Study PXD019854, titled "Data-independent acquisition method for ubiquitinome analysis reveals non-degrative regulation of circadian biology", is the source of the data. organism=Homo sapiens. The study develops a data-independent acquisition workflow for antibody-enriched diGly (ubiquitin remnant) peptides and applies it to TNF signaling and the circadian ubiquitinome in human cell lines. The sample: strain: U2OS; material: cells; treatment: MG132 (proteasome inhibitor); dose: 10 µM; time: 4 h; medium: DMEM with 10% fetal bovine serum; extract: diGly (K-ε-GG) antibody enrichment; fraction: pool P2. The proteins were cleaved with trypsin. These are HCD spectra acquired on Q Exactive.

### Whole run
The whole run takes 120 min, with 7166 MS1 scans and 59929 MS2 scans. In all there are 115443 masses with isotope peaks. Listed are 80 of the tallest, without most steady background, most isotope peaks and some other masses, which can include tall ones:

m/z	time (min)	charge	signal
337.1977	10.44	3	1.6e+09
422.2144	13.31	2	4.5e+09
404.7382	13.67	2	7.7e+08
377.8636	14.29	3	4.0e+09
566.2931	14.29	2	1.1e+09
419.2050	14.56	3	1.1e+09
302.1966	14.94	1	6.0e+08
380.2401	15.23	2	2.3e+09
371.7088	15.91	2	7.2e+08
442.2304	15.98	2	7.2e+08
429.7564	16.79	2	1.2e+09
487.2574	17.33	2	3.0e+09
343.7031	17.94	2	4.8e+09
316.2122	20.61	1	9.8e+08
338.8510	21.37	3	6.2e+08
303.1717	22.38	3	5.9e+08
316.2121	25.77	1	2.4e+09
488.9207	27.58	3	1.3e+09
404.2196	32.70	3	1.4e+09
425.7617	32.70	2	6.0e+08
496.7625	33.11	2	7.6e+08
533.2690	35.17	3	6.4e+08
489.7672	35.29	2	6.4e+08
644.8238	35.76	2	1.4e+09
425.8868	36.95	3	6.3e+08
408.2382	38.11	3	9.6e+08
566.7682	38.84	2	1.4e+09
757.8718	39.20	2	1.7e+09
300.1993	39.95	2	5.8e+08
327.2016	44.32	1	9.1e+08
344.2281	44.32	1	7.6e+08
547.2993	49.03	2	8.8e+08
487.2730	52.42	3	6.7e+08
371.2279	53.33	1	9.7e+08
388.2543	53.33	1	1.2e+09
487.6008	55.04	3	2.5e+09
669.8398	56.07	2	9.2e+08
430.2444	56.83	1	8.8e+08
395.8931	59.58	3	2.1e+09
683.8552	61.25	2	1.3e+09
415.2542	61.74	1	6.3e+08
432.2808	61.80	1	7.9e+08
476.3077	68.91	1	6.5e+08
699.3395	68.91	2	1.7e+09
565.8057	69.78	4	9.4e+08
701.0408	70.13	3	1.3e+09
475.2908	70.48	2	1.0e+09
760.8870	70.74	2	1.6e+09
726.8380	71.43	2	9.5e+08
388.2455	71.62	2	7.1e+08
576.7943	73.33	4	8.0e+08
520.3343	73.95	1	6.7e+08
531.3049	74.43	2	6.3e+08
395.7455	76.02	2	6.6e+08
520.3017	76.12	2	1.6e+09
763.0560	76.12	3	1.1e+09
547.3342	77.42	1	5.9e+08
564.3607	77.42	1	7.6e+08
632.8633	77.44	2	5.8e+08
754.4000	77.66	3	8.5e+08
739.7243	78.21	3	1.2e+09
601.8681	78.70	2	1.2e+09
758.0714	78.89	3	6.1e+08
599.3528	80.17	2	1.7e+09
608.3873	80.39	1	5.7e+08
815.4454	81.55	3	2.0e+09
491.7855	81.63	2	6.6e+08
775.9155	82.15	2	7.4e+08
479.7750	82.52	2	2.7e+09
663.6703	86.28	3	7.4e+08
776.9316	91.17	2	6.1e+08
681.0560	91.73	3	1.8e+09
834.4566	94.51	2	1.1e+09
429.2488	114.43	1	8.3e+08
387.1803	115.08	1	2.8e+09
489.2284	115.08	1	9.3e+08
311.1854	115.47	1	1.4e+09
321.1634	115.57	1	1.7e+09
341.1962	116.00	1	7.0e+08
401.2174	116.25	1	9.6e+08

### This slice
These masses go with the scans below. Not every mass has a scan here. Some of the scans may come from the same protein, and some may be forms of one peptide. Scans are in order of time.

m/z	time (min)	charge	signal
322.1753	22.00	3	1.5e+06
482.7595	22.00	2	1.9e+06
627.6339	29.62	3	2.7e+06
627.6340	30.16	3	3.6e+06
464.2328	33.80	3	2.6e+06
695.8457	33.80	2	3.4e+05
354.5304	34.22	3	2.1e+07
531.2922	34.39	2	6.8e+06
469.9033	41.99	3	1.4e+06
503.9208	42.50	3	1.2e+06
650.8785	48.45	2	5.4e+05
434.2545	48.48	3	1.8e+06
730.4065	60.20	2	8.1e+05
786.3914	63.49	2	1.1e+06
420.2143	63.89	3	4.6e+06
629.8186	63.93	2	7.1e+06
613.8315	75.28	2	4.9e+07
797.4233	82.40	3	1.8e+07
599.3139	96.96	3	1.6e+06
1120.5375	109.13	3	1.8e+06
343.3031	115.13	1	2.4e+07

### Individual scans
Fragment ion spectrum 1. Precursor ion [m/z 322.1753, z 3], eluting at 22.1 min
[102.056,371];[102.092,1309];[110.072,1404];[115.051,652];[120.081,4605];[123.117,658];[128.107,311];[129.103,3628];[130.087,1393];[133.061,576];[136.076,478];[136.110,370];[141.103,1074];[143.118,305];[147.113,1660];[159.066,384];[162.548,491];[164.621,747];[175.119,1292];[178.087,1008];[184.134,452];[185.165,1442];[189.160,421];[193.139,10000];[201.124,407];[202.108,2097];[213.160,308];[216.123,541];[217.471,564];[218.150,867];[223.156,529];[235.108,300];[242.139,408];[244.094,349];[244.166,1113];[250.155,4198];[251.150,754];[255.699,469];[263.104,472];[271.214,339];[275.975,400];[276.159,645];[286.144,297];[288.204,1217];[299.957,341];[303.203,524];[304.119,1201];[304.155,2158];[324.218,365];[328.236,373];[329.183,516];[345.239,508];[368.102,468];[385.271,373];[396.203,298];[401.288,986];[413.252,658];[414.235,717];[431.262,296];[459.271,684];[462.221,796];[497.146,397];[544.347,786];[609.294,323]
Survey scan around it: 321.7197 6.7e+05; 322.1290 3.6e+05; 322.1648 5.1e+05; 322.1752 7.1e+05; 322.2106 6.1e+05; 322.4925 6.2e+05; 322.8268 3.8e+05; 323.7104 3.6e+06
Peak assignments: y1 +K at 147.113 | y2 +A at 218.150 | y4 +DE at 462.221 | y5 +F at 609.294 | y1-H2O at 129.103 | y1-NH3 at 130.087 | y2-NH3 at 201.124 | y3-H2O at 329.183 | a2 at 328.236 | immonium E at 102.056 | immonium F at 120.081
Sequence: K[+114.0429]IFDEAK
P(correct): 98%

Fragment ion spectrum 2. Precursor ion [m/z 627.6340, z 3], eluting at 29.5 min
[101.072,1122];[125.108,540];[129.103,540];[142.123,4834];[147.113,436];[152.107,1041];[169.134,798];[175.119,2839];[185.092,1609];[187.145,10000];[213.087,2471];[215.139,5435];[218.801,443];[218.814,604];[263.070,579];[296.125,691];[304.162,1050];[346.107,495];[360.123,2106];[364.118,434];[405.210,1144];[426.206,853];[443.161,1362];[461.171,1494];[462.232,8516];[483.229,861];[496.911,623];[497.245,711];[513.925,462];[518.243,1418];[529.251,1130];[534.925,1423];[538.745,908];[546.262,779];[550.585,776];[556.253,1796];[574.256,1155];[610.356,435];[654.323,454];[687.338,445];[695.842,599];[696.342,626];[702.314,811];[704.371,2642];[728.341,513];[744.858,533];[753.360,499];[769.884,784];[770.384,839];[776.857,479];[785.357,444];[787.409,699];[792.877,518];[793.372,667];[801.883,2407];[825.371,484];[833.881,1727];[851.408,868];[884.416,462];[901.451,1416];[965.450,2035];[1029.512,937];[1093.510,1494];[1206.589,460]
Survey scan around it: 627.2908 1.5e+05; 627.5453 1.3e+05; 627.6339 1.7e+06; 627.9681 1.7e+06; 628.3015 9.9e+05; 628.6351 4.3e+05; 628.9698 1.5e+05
Peak assignments: y1 +R at 175.119 | y2 +E at 304.162 | y3 +T at 405.210 | y4 +G at 462.232 | y5 +K[+114.0429] at 704.371 | y6 +M[+15.9949] at 851.408 | y6²⁺ at 426.206 | y7 +N at 965.450 | y7²⁺ at 483.229 | y8 +Q at 1093.510 | y9 +L at 1206.589 | y10²⁺ +T at 654.323 | y12²⁺ +DM[+15.9949] at 785.357 | y13²⁺ +P at 833.881 | y13³⁺ at 556.253 | b2 +IT at 215.139 | b5 +PDM[+15.9949] at 574.256 | y5-NH3 at 687.338 | y6-CH4SO at 787.409 | y7-CH4SO at 901.451 | y8-CH4SO at 1029.512 | y8-NH3²⁺ at 538.745 | y12-CH4SO²⁺ at 753.360 | y13-CH4SO²⁺ at 801.883 | y13-NH3²⁺ at 825.371 | b7-H2O at 770.384 | a2 at 187.145 | a5 at 546.262 | int(PD-CO) at 185.092 | int(PD) at 213.087 | int(DM[+15.9949]) at 263.070 | int(DM[+15.9949]T-H2O) at 346.107 | int(PDM[+15.9949]) at 360.123 | int(DM[+15.9949]T) at 364.118 | int(TPDM[+15.9949]) at 461.171 | int(PDM[+15.9949]TLQ) at 702.314 | immonium Q at 101.072
Sequence: ITPDM[+15.9949]TLQNM[+15.9949]K[+114.0429]GTER
P(correct): 99%

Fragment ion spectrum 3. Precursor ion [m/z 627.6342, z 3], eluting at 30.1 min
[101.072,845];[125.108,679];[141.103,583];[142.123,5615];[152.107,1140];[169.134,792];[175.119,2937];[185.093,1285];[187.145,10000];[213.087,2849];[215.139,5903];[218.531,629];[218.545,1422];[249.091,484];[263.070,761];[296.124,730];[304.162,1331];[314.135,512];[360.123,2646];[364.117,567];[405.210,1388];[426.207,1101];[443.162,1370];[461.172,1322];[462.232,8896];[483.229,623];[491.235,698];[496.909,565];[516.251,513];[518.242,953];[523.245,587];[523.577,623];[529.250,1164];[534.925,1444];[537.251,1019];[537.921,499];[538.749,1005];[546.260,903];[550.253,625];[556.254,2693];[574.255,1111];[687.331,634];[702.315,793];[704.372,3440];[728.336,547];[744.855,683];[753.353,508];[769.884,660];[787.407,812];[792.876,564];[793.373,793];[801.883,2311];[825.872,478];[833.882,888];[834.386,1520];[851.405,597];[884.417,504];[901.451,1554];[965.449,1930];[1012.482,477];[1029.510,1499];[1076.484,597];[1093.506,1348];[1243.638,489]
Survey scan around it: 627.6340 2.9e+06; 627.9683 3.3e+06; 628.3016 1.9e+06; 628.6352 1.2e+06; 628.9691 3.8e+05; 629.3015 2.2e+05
Same precursor as scan 2. Recurring here: scan 2's y5, y6, y6²⁺, y7, y7²⁺, y8, y13²⁺ and y13³⁺.
Peak assignments: y1 +R at 175.119 | y2 +E at 304.162 | y3 +T at 405.210 | y4 +G at 462.232 | y5 +K[+114.0429] at 704.372 | y6 +M[+15.9949] at 851.405 | y6²⁺ at 426.207 | y7 +N at 965.449 | y7²⁺ at 483.229 | y8 +Q at 1093.506 | y13²⁺ at 833.882 | y13³⁺ at 556.254 | b2 +IT at 215.139 | b5 +PDM[+15.9949] at 574.255 | y6-CH4SO at 787.407 | y6-NH3 at 834.386 | y7-CH4SO at 901.451 | y8-CH4SO at 1029.510 | y8-NH3 at 1076.484 | y8-NH3²⁺ at 538.749 | y10-CH4SO at 1243.638 | y13-CH4SO²⁺ at 801.883 | b9-H2O at 1012.482 | a2 at 187.145 | a5 at 546.260 | int(PD-CO) at 185.093 | int(PD) at 213.087 | int(M[+15.9949]T) at 249.091 | int(DM[+15.9949]) at 263.070 | int(TPD-H2O) at 296.124 | int(TPD) at 314.135 | int(PDM[+15.9949]) at 360.123 | int(DM[+15.9949]T) at 364.117 | int(TPDM[+15.9949]) at 461.172 | int(PDM[+15.9949]TLQ) at 702.315 | immonium Q at 101.072
Sequence: ITPDM[+15.9949]TLQNM[+15.9949]K[+114.0429]GTER
P(correct): 99%

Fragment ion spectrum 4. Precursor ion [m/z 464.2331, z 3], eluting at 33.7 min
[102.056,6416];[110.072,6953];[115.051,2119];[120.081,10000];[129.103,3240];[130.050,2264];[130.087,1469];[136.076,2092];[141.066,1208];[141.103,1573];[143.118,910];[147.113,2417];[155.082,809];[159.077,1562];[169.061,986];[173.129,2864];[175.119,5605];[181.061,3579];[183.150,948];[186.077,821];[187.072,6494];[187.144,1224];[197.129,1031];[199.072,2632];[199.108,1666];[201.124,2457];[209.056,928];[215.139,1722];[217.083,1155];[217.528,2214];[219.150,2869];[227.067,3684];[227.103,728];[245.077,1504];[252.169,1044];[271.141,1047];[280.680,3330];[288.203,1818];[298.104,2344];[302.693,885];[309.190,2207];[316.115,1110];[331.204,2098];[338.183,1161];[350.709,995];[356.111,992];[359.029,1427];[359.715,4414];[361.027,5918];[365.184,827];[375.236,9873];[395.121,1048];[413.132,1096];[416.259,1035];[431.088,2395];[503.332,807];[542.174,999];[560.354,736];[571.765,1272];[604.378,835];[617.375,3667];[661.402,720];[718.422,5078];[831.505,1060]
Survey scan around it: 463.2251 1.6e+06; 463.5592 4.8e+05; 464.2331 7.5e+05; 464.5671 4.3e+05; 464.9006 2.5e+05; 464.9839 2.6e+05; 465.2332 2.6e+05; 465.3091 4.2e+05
Peak assignments: y1 +R at 175.119 | y2 +L at 288.203 | y3 +S at 375.236 | y4 +K[+114.0429] at 617.375 | y4²⁺ at 309.190 | y5 +T at 718.422 | y5²⁺ at 359.715 | y6 +I at 831.505 | y6²⁺ at 416.259 | b2 +ED at 245.077 | y5-H2O²⁺ at 350.709 | b2-H2O at 227.067 | b3-H2O at 356.111 | b4-H2O at 413.132 | b5-H2O at 542.174 | a1 at 102.056 | a2 at 217.083 | int(EGE-H2O) at 298.104 | int(EGE) at 316.115
Sequence: EDEGEITK[+114.0429]SLR
P(correct): 99%

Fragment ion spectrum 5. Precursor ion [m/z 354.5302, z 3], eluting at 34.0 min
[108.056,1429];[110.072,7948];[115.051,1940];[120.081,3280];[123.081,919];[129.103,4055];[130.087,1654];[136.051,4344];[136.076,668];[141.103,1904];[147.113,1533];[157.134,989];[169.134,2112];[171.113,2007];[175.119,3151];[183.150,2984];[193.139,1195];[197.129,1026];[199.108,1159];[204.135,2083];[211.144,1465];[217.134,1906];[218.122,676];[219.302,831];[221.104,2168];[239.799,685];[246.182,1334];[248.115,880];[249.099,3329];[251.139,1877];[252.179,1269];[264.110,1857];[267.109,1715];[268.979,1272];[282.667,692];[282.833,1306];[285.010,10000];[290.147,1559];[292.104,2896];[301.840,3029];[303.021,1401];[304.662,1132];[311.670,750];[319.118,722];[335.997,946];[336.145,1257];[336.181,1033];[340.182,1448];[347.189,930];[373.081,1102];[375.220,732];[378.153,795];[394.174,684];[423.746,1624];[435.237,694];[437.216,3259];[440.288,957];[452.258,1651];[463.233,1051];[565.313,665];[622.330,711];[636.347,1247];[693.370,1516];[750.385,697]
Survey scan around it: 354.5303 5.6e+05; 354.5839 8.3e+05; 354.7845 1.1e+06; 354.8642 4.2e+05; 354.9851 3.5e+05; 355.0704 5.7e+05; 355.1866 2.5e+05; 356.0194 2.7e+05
Peak assignments: y1 +R at 175.119 | y2 +D at 290.147 | y3 +F at 437.216 | y4²⁺ +K[+114.0429] at 340.182 | y5 +A at 750.385 | b2 +TP at 199.108 | a2 at 171.113 | immonium F at 120.081
Sequence: TPLAK[+114.0429]FDR
P(correct): 99%

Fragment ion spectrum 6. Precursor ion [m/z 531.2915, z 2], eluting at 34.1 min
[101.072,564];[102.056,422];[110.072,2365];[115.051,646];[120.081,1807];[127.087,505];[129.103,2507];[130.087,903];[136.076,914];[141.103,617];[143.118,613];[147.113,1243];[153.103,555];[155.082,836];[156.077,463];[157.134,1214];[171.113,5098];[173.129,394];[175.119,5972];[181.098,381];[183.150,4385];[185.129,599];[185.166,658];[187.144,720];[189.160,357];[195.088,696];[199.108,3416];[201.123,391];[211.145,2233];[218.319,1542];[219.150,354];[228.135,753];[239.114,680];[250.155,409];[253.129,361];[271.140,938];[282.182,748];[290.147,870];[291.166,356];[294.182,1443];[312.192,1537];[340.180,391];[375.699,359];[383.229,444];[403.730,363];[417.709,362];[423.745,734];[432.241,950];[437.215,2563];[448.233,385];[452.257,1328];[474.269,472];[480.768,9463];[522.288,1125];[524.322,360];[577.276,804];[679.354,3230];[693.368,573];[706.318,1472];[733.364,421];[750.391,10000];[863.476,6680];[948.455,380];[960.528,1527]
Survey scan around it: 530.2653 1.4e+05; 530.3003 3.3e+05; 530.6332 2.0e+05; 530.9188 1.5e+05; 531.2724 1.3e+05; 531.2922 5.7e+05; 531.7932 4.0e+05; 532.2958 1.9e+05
Same neutral mass as scan 5, in a different charge state and at about the same time. Recurring here: that scan's b2, y1, y2, y3, y4²⁺ and y5.
Peak assignments: y1 +R at 175.119 | y2 +D at 290.147 | y3 +F at 437.215 | y4 +K[+114.0429] at 679.354 | y4²⁺ at 340.180 | y5 +A at 750.391 | y5²⁺ at 375.699 | y6 +L at 863.476 | y6²⁺ at 432.241 | y7 +P at 960.528 | y7²⁺ at 480.768 | b2 +TP at 199.108 | b3 +L at 312.192 | b4 +A at 383.229 | y5-NH3 at 733.364 | b2-H2O at 181.098 | b3-H2O at 294.182 | a2 at 171.113 | parent-H2O²⁺ at 522.288 | int(LA-CO) at 157.134 | int(PL-CO) at 183.150 | int(LA) at 185.129 | int(PL) at 211.145 | int(PLA) at 282.182 | int(PLAK[+114.0429]) at 524.322 | immonium F at 120.081
Sequence: TPLAK[+114.0429]FDR
P(correct): 99%

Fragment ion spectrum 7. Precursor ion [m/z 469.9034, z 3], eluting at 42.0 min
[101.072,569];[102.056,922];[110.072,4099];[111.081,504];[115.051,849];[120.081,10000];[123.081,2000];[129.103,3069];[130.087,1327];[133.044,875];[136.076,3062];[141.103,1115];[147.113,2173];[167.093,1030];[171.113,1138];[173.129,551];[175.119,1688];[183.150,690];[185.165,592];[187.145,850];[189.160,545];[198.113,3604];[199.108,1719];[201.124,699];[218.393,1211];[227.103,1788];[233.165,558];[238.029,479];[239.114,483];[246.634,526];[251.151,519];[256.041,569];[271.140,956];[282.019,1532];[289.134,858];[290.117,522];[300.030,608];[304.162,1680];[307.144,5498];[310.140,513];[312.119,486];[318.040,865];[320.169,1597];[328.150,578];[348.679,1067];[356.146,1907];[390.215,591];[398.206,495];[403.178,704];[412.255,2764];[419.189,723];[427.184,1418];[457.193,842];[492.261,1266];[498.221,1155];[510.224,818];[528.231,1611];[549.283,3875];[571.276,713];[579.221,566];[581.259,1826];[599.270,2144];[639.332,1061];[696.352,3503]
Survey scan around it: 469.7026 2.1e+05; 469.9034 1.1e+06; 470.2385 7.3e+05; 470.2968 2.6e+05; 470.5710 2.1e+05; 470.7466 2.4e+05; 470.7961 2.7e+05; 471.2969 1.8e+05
Peak assignments: y1 +K at 147.113 | y2 +C[+57.0215] at 307.144 | y3 +K[+114.0429] at 549.283 | y4 +F at 696.352 | y4²⁺ at 348.679 | b2 +TP at 199.108 | b3 +E at 328.150 | b4 +E at 457.193 | b5 +A at 528.231 | b6 +A at 599.270 | y1-H2O at 129.103 | y1-NH3 at 130.087 | y2-H2O at 289.134 | y2-NH3 at 290.117 | b3-H2O at 310.140 | b5-H2O at 510.224 | b6-H2O at 581.259 | a2 at 171.113 | a6 at 571.276 | int(PE) at 227.103 | int(PEE) at 356.146 | int(FK[+114.0429]) at 390.215 | int(K[+114.0429]C[+57.0215]) at 403.178 | int(PEEA) at 427.184 | int(PEEAA) at 498.221 | immonium E at 102.056 | immonium F at 120.081 | immonium C(cam) at 133.044
Sequence: TPEEAALFK[+114.0429]C[+57.0215]K
P(correct): 99%

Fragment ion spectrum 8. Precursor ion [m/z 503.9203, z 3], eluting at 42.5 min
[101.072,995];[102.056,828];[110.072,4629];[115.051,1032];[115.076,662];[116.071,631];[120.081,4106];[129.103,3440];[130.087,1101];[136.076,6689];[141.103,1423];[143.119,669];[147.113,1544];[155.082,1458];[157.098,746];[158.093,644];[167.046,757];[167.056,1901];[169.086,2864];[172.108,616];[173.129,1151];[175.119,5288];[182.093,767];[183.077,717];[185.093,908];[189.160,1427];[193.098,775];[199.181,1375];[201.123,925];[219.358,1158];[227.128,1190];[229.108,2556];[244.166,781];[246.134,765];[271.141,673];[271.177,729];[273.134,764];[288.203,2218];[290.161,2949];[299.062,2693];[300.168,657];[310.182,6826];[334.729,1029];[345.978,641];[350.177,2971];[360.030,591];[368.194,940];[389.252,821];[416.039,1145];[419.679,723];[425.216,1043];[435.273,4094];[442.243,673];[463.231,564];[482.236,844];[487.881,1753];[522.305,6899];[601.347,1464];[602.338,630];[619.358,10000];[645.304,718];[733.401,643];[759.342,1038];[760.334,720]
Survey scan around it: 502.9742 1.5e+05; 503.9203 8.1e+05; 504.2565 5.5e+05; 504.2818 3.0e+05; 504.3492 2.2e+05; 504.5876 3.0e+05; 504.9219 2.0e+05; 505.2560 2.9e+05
Peak assignments: y1 +R at 175.119 | y2 +L at 288.203 | y3 +F at 435.273 | y4 +S at 522.305 | y5 +P at 619.358 | y5²⁺ at 310.182 | y6 +N at 733.401 | b3 +QAK[+114.0429] at 442.243 | y1-NH3 at 158.093 | y2-NH3 at 271.177 | y5-H2O at 601.347 | b2-H2O at 182.093 | b2-NH3 at 183.077 | b3-NH3 at 425.216 | b4-NH3 at 482.236 | b5-NH3 at 645.304 | b6-H2O at 759.342 | b6-NH3 at 760.334 | a1 at 101.072 | a2 at 172.108 | int(PS-CO) at 157.098 | int(PS) at 185.093 | int(K[+114.0429]G) at 300.168 | int(K[+114.0429]GY) at 463.231 | immonium F at 120.081 | immonium Y at 136.076
Sequence: QAK[+114.0429]GYDNPSFLR
P(correct): 99%

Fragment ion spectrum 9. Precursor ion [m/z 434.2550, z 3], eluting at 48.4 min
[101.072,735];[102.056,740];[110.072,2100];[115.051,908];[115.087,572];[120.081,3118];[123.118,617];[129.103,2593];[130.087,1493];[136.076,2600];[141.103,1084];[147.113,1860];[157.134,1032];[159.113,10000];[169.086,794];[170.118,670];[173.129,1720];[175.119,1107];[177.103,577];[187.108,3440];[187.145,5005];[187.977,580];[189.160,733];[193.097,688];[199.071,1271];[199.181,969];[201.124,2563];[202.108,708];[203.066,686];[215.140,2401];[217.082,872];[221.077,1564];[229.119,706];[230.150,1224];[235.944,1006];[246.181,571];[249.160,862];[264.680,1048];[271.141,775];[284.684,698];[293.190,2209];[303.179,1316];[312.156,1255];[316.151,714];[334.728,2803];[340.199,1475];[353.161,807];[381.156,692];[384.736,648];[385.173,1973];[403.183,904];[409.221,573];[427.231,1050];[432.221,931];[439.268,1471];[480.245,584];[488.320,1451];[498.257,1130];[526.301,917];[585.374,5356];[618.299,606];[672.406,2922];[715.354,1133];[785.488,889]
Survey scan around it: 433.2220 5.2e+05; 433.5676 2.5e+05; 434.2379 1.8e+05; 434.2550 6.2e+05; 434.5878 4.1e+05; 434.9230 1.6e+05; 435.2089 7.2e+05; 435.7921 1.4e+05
Peak assignments: y1 +K at 147.113 | y2 +V at 246.181 | y3 +K[+114.0429] at 488.320 | y4 +P at 585.374 | y4²⁺ at 293.190 | y5 +S at 672.406 | y6 +I at 785.488 | b2 +SV at 187.108 | b3 +E at 316.151 | b4 +S at 403.183 | y1-H2O at 129.103 | y1-NH3 at 130.087 | y6-NH3²⁺ at 384.736 | b4-H2O at 385.173 | b5-H2O at 498.257 | a2 at 159.113 | int(SPK[+114.0429]-H2O) at 409.221 | int(SPK[+114.0429]) at 427.231 | int(PK[+114.0429]V) at 439.268 | int(SPK[+114.0429]V) at 526.301 | immonium E at 102.056
Sequence: SVESIISPK[+114.0429]VK
P(correct): 99%

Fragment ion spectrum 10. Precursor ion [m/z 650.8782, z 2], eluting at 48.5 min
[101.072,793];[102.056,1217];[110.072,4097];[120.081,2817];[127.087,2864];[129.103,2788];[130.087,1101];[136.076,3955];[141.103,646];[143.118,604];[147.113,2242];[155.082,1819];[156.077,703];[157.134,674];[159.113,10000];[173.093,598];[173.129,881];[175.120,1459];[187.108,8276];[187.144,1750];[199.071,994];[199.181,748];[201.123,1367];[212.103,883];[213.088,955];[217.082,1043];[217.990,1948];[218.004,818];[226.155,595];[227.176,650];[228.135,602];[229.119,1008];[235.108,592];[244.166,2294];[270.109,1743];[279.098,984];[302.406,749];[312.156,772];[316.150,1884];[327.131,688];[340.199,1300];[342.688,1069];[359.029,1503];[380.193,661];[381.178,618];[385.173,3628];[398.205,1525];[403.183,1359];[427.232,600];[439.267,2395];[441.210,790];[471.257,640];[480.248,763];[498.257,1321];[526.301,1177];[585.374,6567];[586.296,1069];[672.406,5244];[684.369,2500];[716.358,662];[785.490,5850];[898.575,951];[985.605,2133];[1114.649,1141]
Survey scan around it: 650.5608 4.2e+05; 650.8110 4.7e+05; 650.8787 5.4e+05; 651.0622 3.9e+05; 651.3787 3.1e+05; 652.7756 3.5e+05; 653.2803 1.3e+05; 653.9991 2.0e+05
Same neutral mass as scan 9, at another charge and at about the same time. The peaks in common include scan 9's b2, b3, b4, y1, y4, y5 and y6.
Peak assignments: y1 +K at 147.113 | y4 +PK[+114.0429]V at 585.374 | y5 +S at 672.406 | y6 +I at 785.490 | y7 +I at 898.575 | y8 +S at 985.605 | y9 +E at 1114.649 | b2 +SV at 187.108 | b3 +E at 316.150 | b4 +S at 403.183 | y1-H2O at 129.103 | y1-NH3 at 130.087 | b4-H2O at 385.173 | b5-H2O at 498.257 | a2 at 159.113 | int(SI-CO) at 173.129 | int(ES-H2O) at 199.071 | int(II-CO) at 199.181 | int(SI) at 201.123 | int(ES) at 217.082 | int(II) at 227.176 | int(VE) at 229.119 | int(PK[+114.0429]) at 340.199 | int(SPK[+114.0429]) at 427.232 | int(PK[+114.0429]V) at 439.267 | int(SPK[+114.0429]V) at 526.301 | immonium E at 102.056
Sequence: SVESIISPK[+114.0429]VK
P(correct): 99%

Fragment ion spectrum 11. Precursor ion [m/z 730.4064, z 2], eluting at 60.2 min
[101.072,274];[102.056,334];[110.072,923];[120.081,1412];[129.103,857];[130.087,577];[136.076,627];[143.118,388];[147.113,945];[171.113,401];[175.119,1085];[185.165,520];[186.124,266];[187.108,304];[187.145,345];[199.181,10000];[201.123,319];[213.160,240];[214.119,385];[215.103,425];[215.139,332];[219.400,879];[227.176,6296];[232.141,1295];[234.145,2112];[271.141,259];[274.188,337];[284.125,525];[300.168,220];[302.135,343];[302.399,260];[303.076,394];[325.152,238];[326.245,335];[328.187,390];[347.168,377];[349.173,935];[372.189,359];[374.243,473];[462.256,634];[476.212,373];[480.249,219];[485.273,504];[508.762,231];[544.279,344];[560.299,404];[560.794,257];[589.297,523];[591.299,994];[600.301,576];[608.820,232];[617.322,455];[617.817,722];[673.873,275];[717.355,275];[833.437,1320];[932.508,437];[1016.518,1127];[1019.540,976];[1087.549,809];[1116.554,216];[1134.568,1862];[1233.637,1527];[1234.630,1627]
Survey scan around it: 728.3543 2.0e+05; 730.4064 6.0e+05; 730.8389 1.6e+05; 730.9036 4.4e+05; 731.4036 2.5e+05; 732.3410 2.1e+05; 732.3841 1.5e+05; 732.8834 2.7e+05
Peak assignments: y1 +K at 147.113 | y2 +S at 234.145 | y3 +D at 349.173 | y4 +L at 462.256 | y5 +E at 591.299 | y6 +K[+114.0429] at 833.437 | y7 +V at 932.508 | y8 +S at 1019.540 | y9 +D at 1134.568 | y10 +V at 1233.637 | y10²⁺ at 617.322 | b2 +LI at 227.176 | b3 +V at 326.245 | y1-H2O at 129.103 | y1-NH3 at 130.087 | y9-H2O at 1116.554 | a2 at 199.181 | int(IV-CO) at 185.165 | int(SV) at 187.108 | int(IV) at 213.160 | int(VD) at 215.103 | int(VDS-H2O) at 284.125 | int(VDS) at 302.135 | int(IVD) at 328.187 | int(K[+114.0429]E) at 372.189 | int(K[+114.0429]EL) at 485.273 | int(DSVK[+114.0429]) at 544.279 | int(K[+114.0429]ELD) at 600.301 | immonium E at 102.056 | y10+i at 1234.630
Sequence: LIVDSVK[+114.0429]ELDSK
P(correct): 99%

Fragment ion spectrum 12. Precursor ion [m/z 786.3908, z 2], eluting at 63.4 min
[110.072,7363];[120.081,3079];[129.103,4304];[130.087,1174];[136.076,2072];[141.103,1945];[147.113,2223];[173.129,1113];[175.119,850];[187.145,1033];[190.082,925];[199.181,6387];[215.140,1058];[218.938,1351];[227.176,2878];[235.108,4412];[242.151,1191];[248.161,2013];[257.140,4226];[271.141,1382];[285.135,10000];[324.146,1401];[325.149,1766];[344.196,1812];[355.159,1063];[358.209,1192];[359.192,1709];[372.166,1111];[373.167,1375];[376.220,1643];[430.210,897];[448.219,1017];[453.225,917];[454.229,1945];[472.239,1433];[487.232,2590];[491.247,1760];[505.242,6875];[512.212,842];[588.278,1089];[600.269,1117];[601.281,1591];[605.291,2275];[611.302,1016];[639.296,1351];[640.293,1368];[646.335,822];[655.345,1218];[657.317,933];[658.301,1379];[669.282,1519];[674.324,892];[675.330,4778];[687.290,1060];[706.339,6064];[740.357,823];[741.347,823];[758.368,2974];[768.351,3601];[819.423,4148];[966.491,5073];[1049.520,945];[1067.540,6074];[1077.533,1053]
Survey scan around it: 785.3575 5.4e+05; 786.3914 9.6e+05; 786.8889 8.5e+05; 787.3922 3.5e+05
Peak assignments: y1 +K at 147.113 | y2 +T at 248.161 | y3 +Q at 376.220 | y4 +D at 491.247 | y5 +N at 605.291 | y6 +T at 706.339 | y7 +L at 819.423 | y8 +F at 966.491 | y9 +T at 1067.540 | y10²⁺ +K[+114.0429] at 655.345 | b3 +DFK[+114.0429] at 505.242 | y1-H2O at 129.103 | y1-NH3 at 130.087 | y3-H2O at 358.209 | y3-NH3 at 359.192 | y9-H2O at 1049.520 | y10-H2O²⁺ at 646.335 | b3-H2O at 487.232 | b4-H2O at 588.278 | a2 at 235.108 | immonium F at 120.081
Sequence: DFK[+114.0429]TFLTNDQTK
P(correct): 99%

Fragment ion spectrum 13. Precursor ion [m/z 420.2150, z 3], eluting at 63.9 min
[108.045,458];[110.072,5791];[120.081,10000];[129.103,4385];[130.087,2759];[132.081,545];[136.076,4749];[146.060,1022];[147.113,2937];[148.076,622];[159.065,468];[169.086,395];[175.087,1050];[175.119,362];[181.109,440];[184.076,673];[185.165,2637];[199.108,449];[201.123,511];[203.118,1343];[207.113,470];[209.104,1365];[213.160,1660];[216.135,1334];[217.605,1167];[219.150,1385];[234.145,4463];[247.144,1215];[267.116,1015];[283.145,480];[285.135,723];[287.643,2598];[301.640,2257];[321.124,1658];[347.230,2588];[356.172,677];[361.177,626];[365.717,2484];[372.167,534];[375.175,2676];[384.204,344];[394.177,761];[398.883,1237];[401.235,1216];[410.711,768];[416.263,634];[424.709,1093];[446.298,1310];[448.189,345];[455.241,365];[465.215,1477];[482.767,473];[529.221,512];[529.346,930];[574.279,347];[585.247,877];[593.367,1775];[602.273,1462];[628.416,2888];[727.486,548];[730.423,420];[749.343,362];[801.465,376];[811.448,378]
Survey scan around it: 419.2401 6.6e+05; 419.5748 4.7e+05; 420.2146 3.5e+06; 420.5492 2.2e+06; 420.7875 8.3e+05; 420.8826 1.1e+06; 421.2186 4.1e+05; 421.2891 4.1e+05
Peak assignments: y1 +K at 147.113 | y2 +S at 234.145 | y3 +L at 347.230 | y4 +V at 446.298 | y5 +F at 593.367 | y6 +H at 730.423 | y6²⁺ at 365.717 | y7 +A at 801.465 | y7²⁺ at 401.235 | y8²⁺ +Y at 482.767 | y1-H2O at 129.103 | y1-NH3 at 130.087 | y2-H2O at 216.135 | b3-CH4SO at 394.177 | b4-CH4SO at 465.215 | b5-CH4SO at 602.273 | b6-CH4SO at 749.343 | a2 at 267.116 | parent-CH4SO³⁺ at 398.883 | int(AH-CO) at 181.109 | int(VL-CO) at 185.165 | int(LS) at 201.123 | int(AH) at 209.104 | int(VL) at 213.160 | int(FV-CO) at 219.150 | int(FV) at 247.144 | int(HF) at 285.135 | int(AHF) at 356.172 | int(YAH) at 372.167 | int(HFV) at 384.204 | int(AHFV) at 455.241 | immonium H at 110.072 | immonium F at 120.081 | immonium Y at 136.076
Sequence: M[+15.9949]FYAHFVLSK
P(correct): 99%

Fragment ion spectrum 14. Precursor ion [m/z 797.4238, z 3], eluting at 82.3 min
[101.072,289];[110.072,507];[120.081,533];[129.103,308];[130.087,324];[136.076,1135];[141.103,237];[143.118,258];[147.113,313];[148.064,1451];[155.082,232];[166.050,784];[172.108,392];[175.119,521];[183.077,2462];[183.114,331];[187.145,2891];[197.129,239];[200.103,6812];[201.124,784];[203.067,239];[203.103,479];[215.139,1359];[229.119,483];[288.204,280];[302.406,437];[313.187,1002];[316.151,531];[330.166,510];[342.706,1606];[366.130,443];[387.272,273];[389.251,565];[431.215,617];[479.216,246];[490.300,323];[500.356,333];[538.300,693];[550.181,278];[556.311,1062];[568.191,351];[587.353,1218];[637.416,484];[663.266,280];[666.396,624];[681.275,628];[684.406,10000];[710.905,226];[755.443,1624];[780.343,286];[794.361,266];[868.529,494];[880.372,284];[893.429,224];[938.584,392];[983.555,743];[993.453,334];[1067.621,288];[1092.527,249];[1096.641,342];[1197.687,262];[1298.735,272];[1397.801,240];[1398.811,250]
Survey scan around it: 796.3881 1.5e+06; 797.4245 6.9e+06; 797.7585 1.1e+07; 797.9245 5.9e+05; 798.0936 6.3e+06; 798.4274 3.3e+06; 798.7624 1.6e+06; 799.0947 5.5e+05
Peak assignments: y1 +K at 147.113 | y2 +K[+114.0429] at 389.251 | y3 +T at 490.300 | y4 +P at 587.353 | y5 +P at 684.406 | y5²⁺ at 342.706 | y6 +A at 755.443 | y7 +L at 868.529 | y8 +D at 983.555 | y9 +L at 1096.641 | y10 +T at 1197.687 | y11 +T at 1298.735 | y12 +V at 1397.801 | b2 +AQ at 200.103 | b3 +L at 313.187 | b8 at 880.372 | b9 +I at 993.453 | b10 +V at 1092.527 | y1-H2O at 129.103 | y1-NH3 at 130.087 | y5-H2O at 666.396 | b2-NH3 at 183.077 | a2 at 172.108 | int(LS-H2O) at 183.114 | int(TL-CO) at 187.145 | int(TL-H2O) at 197.129 | int(LS) at 201.124 | int(SD) at 203.067 | int(TT) at 203.103 | int(TL) at 215.139 | int(DI) at 229.119 | int(LSD) at 316.151 | int(TLD) at 330.166 | int(SDY) at 366.130 | int(TTLD) at 431.215 | int(LSDY) at 479.216 | int(PPTK[+114.0429]) at 538.300 | immonium Q at 101.072 | immonium Y at 136.076 | y12+i at 1398.811
Sequence: AQLSDYSDIVTTLDLAPPTK[+114.0429]K
P(correct): 99%

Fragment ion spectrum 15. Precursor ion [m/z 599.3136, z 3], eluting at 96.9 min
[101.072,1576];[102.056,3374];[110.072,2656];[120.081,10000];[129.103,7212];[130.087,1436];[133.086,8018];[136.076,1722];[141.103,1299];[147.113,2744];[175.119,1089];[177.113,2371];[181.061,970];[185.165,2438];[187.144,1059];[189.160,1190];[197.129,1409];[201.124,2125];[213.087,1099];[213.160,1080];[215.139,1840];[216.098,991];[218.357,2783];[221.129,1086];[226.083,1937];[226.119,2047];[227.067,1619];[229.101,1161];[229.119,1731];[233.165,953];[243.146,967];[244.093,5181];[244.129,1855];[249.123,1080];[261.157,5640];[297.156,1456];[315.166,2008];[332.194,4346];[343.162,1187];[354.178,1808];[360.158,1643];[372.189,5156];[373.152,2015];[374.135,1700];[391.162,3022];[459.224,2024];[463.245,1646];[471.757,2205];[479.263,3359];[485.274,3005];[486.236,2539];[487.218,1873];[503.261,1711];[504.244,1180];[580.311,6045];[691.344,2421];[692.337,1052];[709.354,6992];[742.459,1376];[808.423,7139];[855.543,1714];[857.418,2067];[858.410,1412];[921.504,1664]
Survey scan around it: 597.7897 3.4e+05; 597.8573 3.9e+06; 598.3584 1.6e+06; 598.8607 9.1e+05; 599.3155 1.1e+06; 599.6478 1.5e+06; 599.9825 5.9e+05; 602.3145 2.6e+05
Peak assignments: y1 +K at 147.113 | y2 +N at 261.157 | y3 +A at 332.194 | y4 +F at 479.263 | y5 +T at 580.311 | y6 +E at 709.354 | y7 +V at 808.423 | y8 +I at 921.504 | b2 +QD at 244.093 | b3 +F at 391.162 | b4 +L at 504.244 | y1-H2O at 129.103 | y1-NH3 at 130.087 | y2-H2O at 243.146 | y2-NH3 at 244.129 | y3-NH3 at 315.166 | y6-H2O at 691.344 | b2-H2O at 226.083 | b2-NH3 at 227.067 | b3-H2O at 373.152 | b3-NH3 at 374.135 | b4-H2O at 486.236 | b4-NH3 at 487.218 | b6-H2O at 857.418 | a1 at 101.072 | a2 at 216.098 | int(IV-CO) at 185.165 | int(VE-CO) at 201.124 | int(IV) at 213.160 | int(TF-CO) at 221.129 | int(VE) at 229.119 | int(TF) at 249.123 | int(K[+114.0429]E-H2O) at 354.178 | int(K[+114.0429]E) at 372.189 | int(LK[+114.0429]E) at 485.274 | immonium E at 102.056 | immonium F at 120.081
Sequence: QDFLK[+114.0429]EIVETFANK
P(correct): 99%

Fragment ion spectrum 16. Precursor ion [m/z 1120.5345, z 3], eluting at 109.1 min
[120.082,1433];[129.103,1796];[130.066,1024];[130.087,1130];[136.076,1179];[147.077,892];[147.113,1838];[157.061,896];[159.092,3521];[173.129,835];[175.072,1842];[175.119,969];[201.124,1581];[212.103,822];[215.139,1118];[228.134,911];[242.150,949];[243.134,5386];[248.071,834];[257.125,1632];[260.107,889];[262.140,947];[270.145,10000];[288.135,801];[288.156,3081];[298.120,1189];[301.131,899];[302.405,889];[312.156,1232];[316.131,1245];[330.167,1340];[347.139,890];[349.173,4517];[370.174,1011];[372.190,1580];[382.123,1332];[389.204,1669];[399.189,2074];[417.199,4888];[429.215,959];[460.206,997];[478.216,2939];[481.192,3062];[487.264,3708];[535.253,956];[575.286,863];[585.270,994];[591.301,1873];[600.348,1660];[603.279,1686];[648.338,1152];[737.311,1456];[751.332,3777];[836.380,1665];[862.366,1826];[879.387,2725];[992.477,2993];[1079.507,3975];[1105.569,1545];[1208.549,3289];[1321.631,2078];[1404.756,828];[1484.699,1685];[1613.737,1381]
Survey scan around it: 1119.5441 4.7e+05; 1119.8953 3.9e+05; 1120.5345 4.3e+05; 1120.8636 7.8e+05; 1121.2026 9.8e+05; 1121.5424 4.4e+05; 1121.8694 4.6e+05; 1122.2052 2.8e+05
Peak assignments: y1 +K at 147.113 | y2 +D at 262.140 | y3 +S at 349.173 | y4 +E at 478.216 | y5 +L at 591.301 | y6 +C[+57.0215] at 751.332 | y7 +Q at 879.387 | y8 +L at 992.477 | y9 +S at 1079.507 | y10 +E at 1208.549 | y11 +L at 1321.631 | y12 +Y at 1484.699 | y13 +E at 1613.737 | b2 +SS at 175.072 | b3 +L at 288.156 | b4 +E at 417.199 | b5 +W at 603.279 | y1-H2O at 129.103 | y1-NH3 at 130.087 | y4-H2O at 460.206 | y7-NH3 at 862.366 | b2-H2O at 157.061 | b3-H2O at 270.145 | b4-H2O at 399.189 | b5-H2O at 585.270 | a2 at 147.077 | a4 at 389.204 | a5 at 575.286 | int(SL-CO) at 173.129 | int(SL) at 201.124 | int(TL) at 215.139 | int(VQ) at 228.134 | int(LQ) at 242.150 | int(LE) at 243.134 | int(SC[+57.0215]) at 248.071 | int(C[+57.0215]V) at 260.107 | int(EW-CO) at 288.135 | int(EW-H2O) at 298.120 | int(WN) at 301.131 | int(SLE-H2O) at 312.156 | int(EW) at 316.131 | int(SLE) at 330.167 | int(SC[+57.0215]V) at 347.139 | int(K[+114.0429]E) at 372.190 | int(LEW) at 429.215 | int(K[+114.0429]EY) at 535.253 | int(LK[+114.0429]EY) at 648.338 | immonium Y at 136.076 | immonium W at 159.092
Sequence: SSLEWNSC[+57.0215]VVQTLK[+114.0429]EYLESLQC[+57.0215]LESDK
P(correct): 99%

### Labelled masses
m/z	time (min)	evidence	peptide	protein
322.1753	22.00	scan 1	K[+114.0429]IFDEAK	RANBP2 (or a close relative)
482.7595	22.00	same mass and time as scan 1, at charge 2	K[+114.0429]IFDEAK	RANBP2 (or a close relative)
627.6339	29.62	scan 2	ITPDM[+15.9949]TLQNM[+15.9949]K[+114.0429]GTER	RANBP2
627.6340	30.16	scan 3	ITPDM[+15.9949]TLQNM[+15.9949]K[+114.0429]GTER	RANBP2
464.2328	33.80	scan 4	EDEGEITK[+114.0429]SLR	TNC
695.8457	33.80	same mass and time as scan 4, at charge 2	EDEGEITK[+114.0429]SLR	TNC
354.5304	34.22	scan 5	TPLAK[+114.0429]FDR	TNC
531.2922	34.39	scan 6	TPLAK[+114.0429]FDR	TNC
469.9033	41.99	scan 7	TPEEAALFK[+114.0429]C[+57.0215]K	RANBP2
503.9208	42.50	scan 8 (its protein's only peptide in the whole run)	QAK[+114.0429]GYDNPSFLR	ZDHHC17 (rests on one peptide)
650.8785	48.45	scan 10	SVESIISPK[+114.0429]VK	RAD21
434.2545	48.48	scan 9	SVESIISPK[+114.0429]VK	RAD21
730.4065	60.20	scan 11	LIVDSVK[+114.0429]ELDSK	RAD21
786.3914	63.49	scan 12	DFK[+114.0429]TFLTNDQTK	RANBP2 (or a close relative)
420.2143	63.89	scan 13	M[+15.9949]FYAHFVLSK	RAD21
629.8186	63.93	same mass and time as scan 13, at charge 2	M[+15.9949]FYAHFVLSK	RAD21
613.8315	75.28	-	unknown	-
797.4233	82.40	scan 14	AQLSDYSDIVTTLDLAPPTK[+114.0429]K	RAD21
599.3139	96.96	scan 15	QDFLK[+114.0429]EIVETFANK	RANBP2
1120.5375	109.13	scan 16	SSLEWNSC[+57.0215]VVQTLK[+114.0429]EYLESLQC[+57.0215]LESDK	RANBP2 (or a close relative)
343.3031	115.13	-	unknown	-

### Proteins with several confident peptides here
- Scans 1, 2, 3, 7, 12, 15 and 16: 6 peptides of E3 SUMO-protein ligase RanBP2 (RANBP2, P49792). These scans cover residues 199-225, 366-379, 1287-1297, 2179-2190, 2386-2400 and 2434-2440 of its 3224 residues. 3 of the peptides could also come from a close relative.
- Scans 4, 5 and 6: 2 peptides of Tenascin (TNC, P24821). These scans cover residues 752-762 and 1007-1014 of its 2201 residues.
- Scans 9, 10, 11, 13 and 14: 4 peptides of Double-strand-break repair protein rad21 homolog (RAD21, O60216). These scans cover residues 1-10, 40-50, 324-335 and 339-359 of its 631 residues.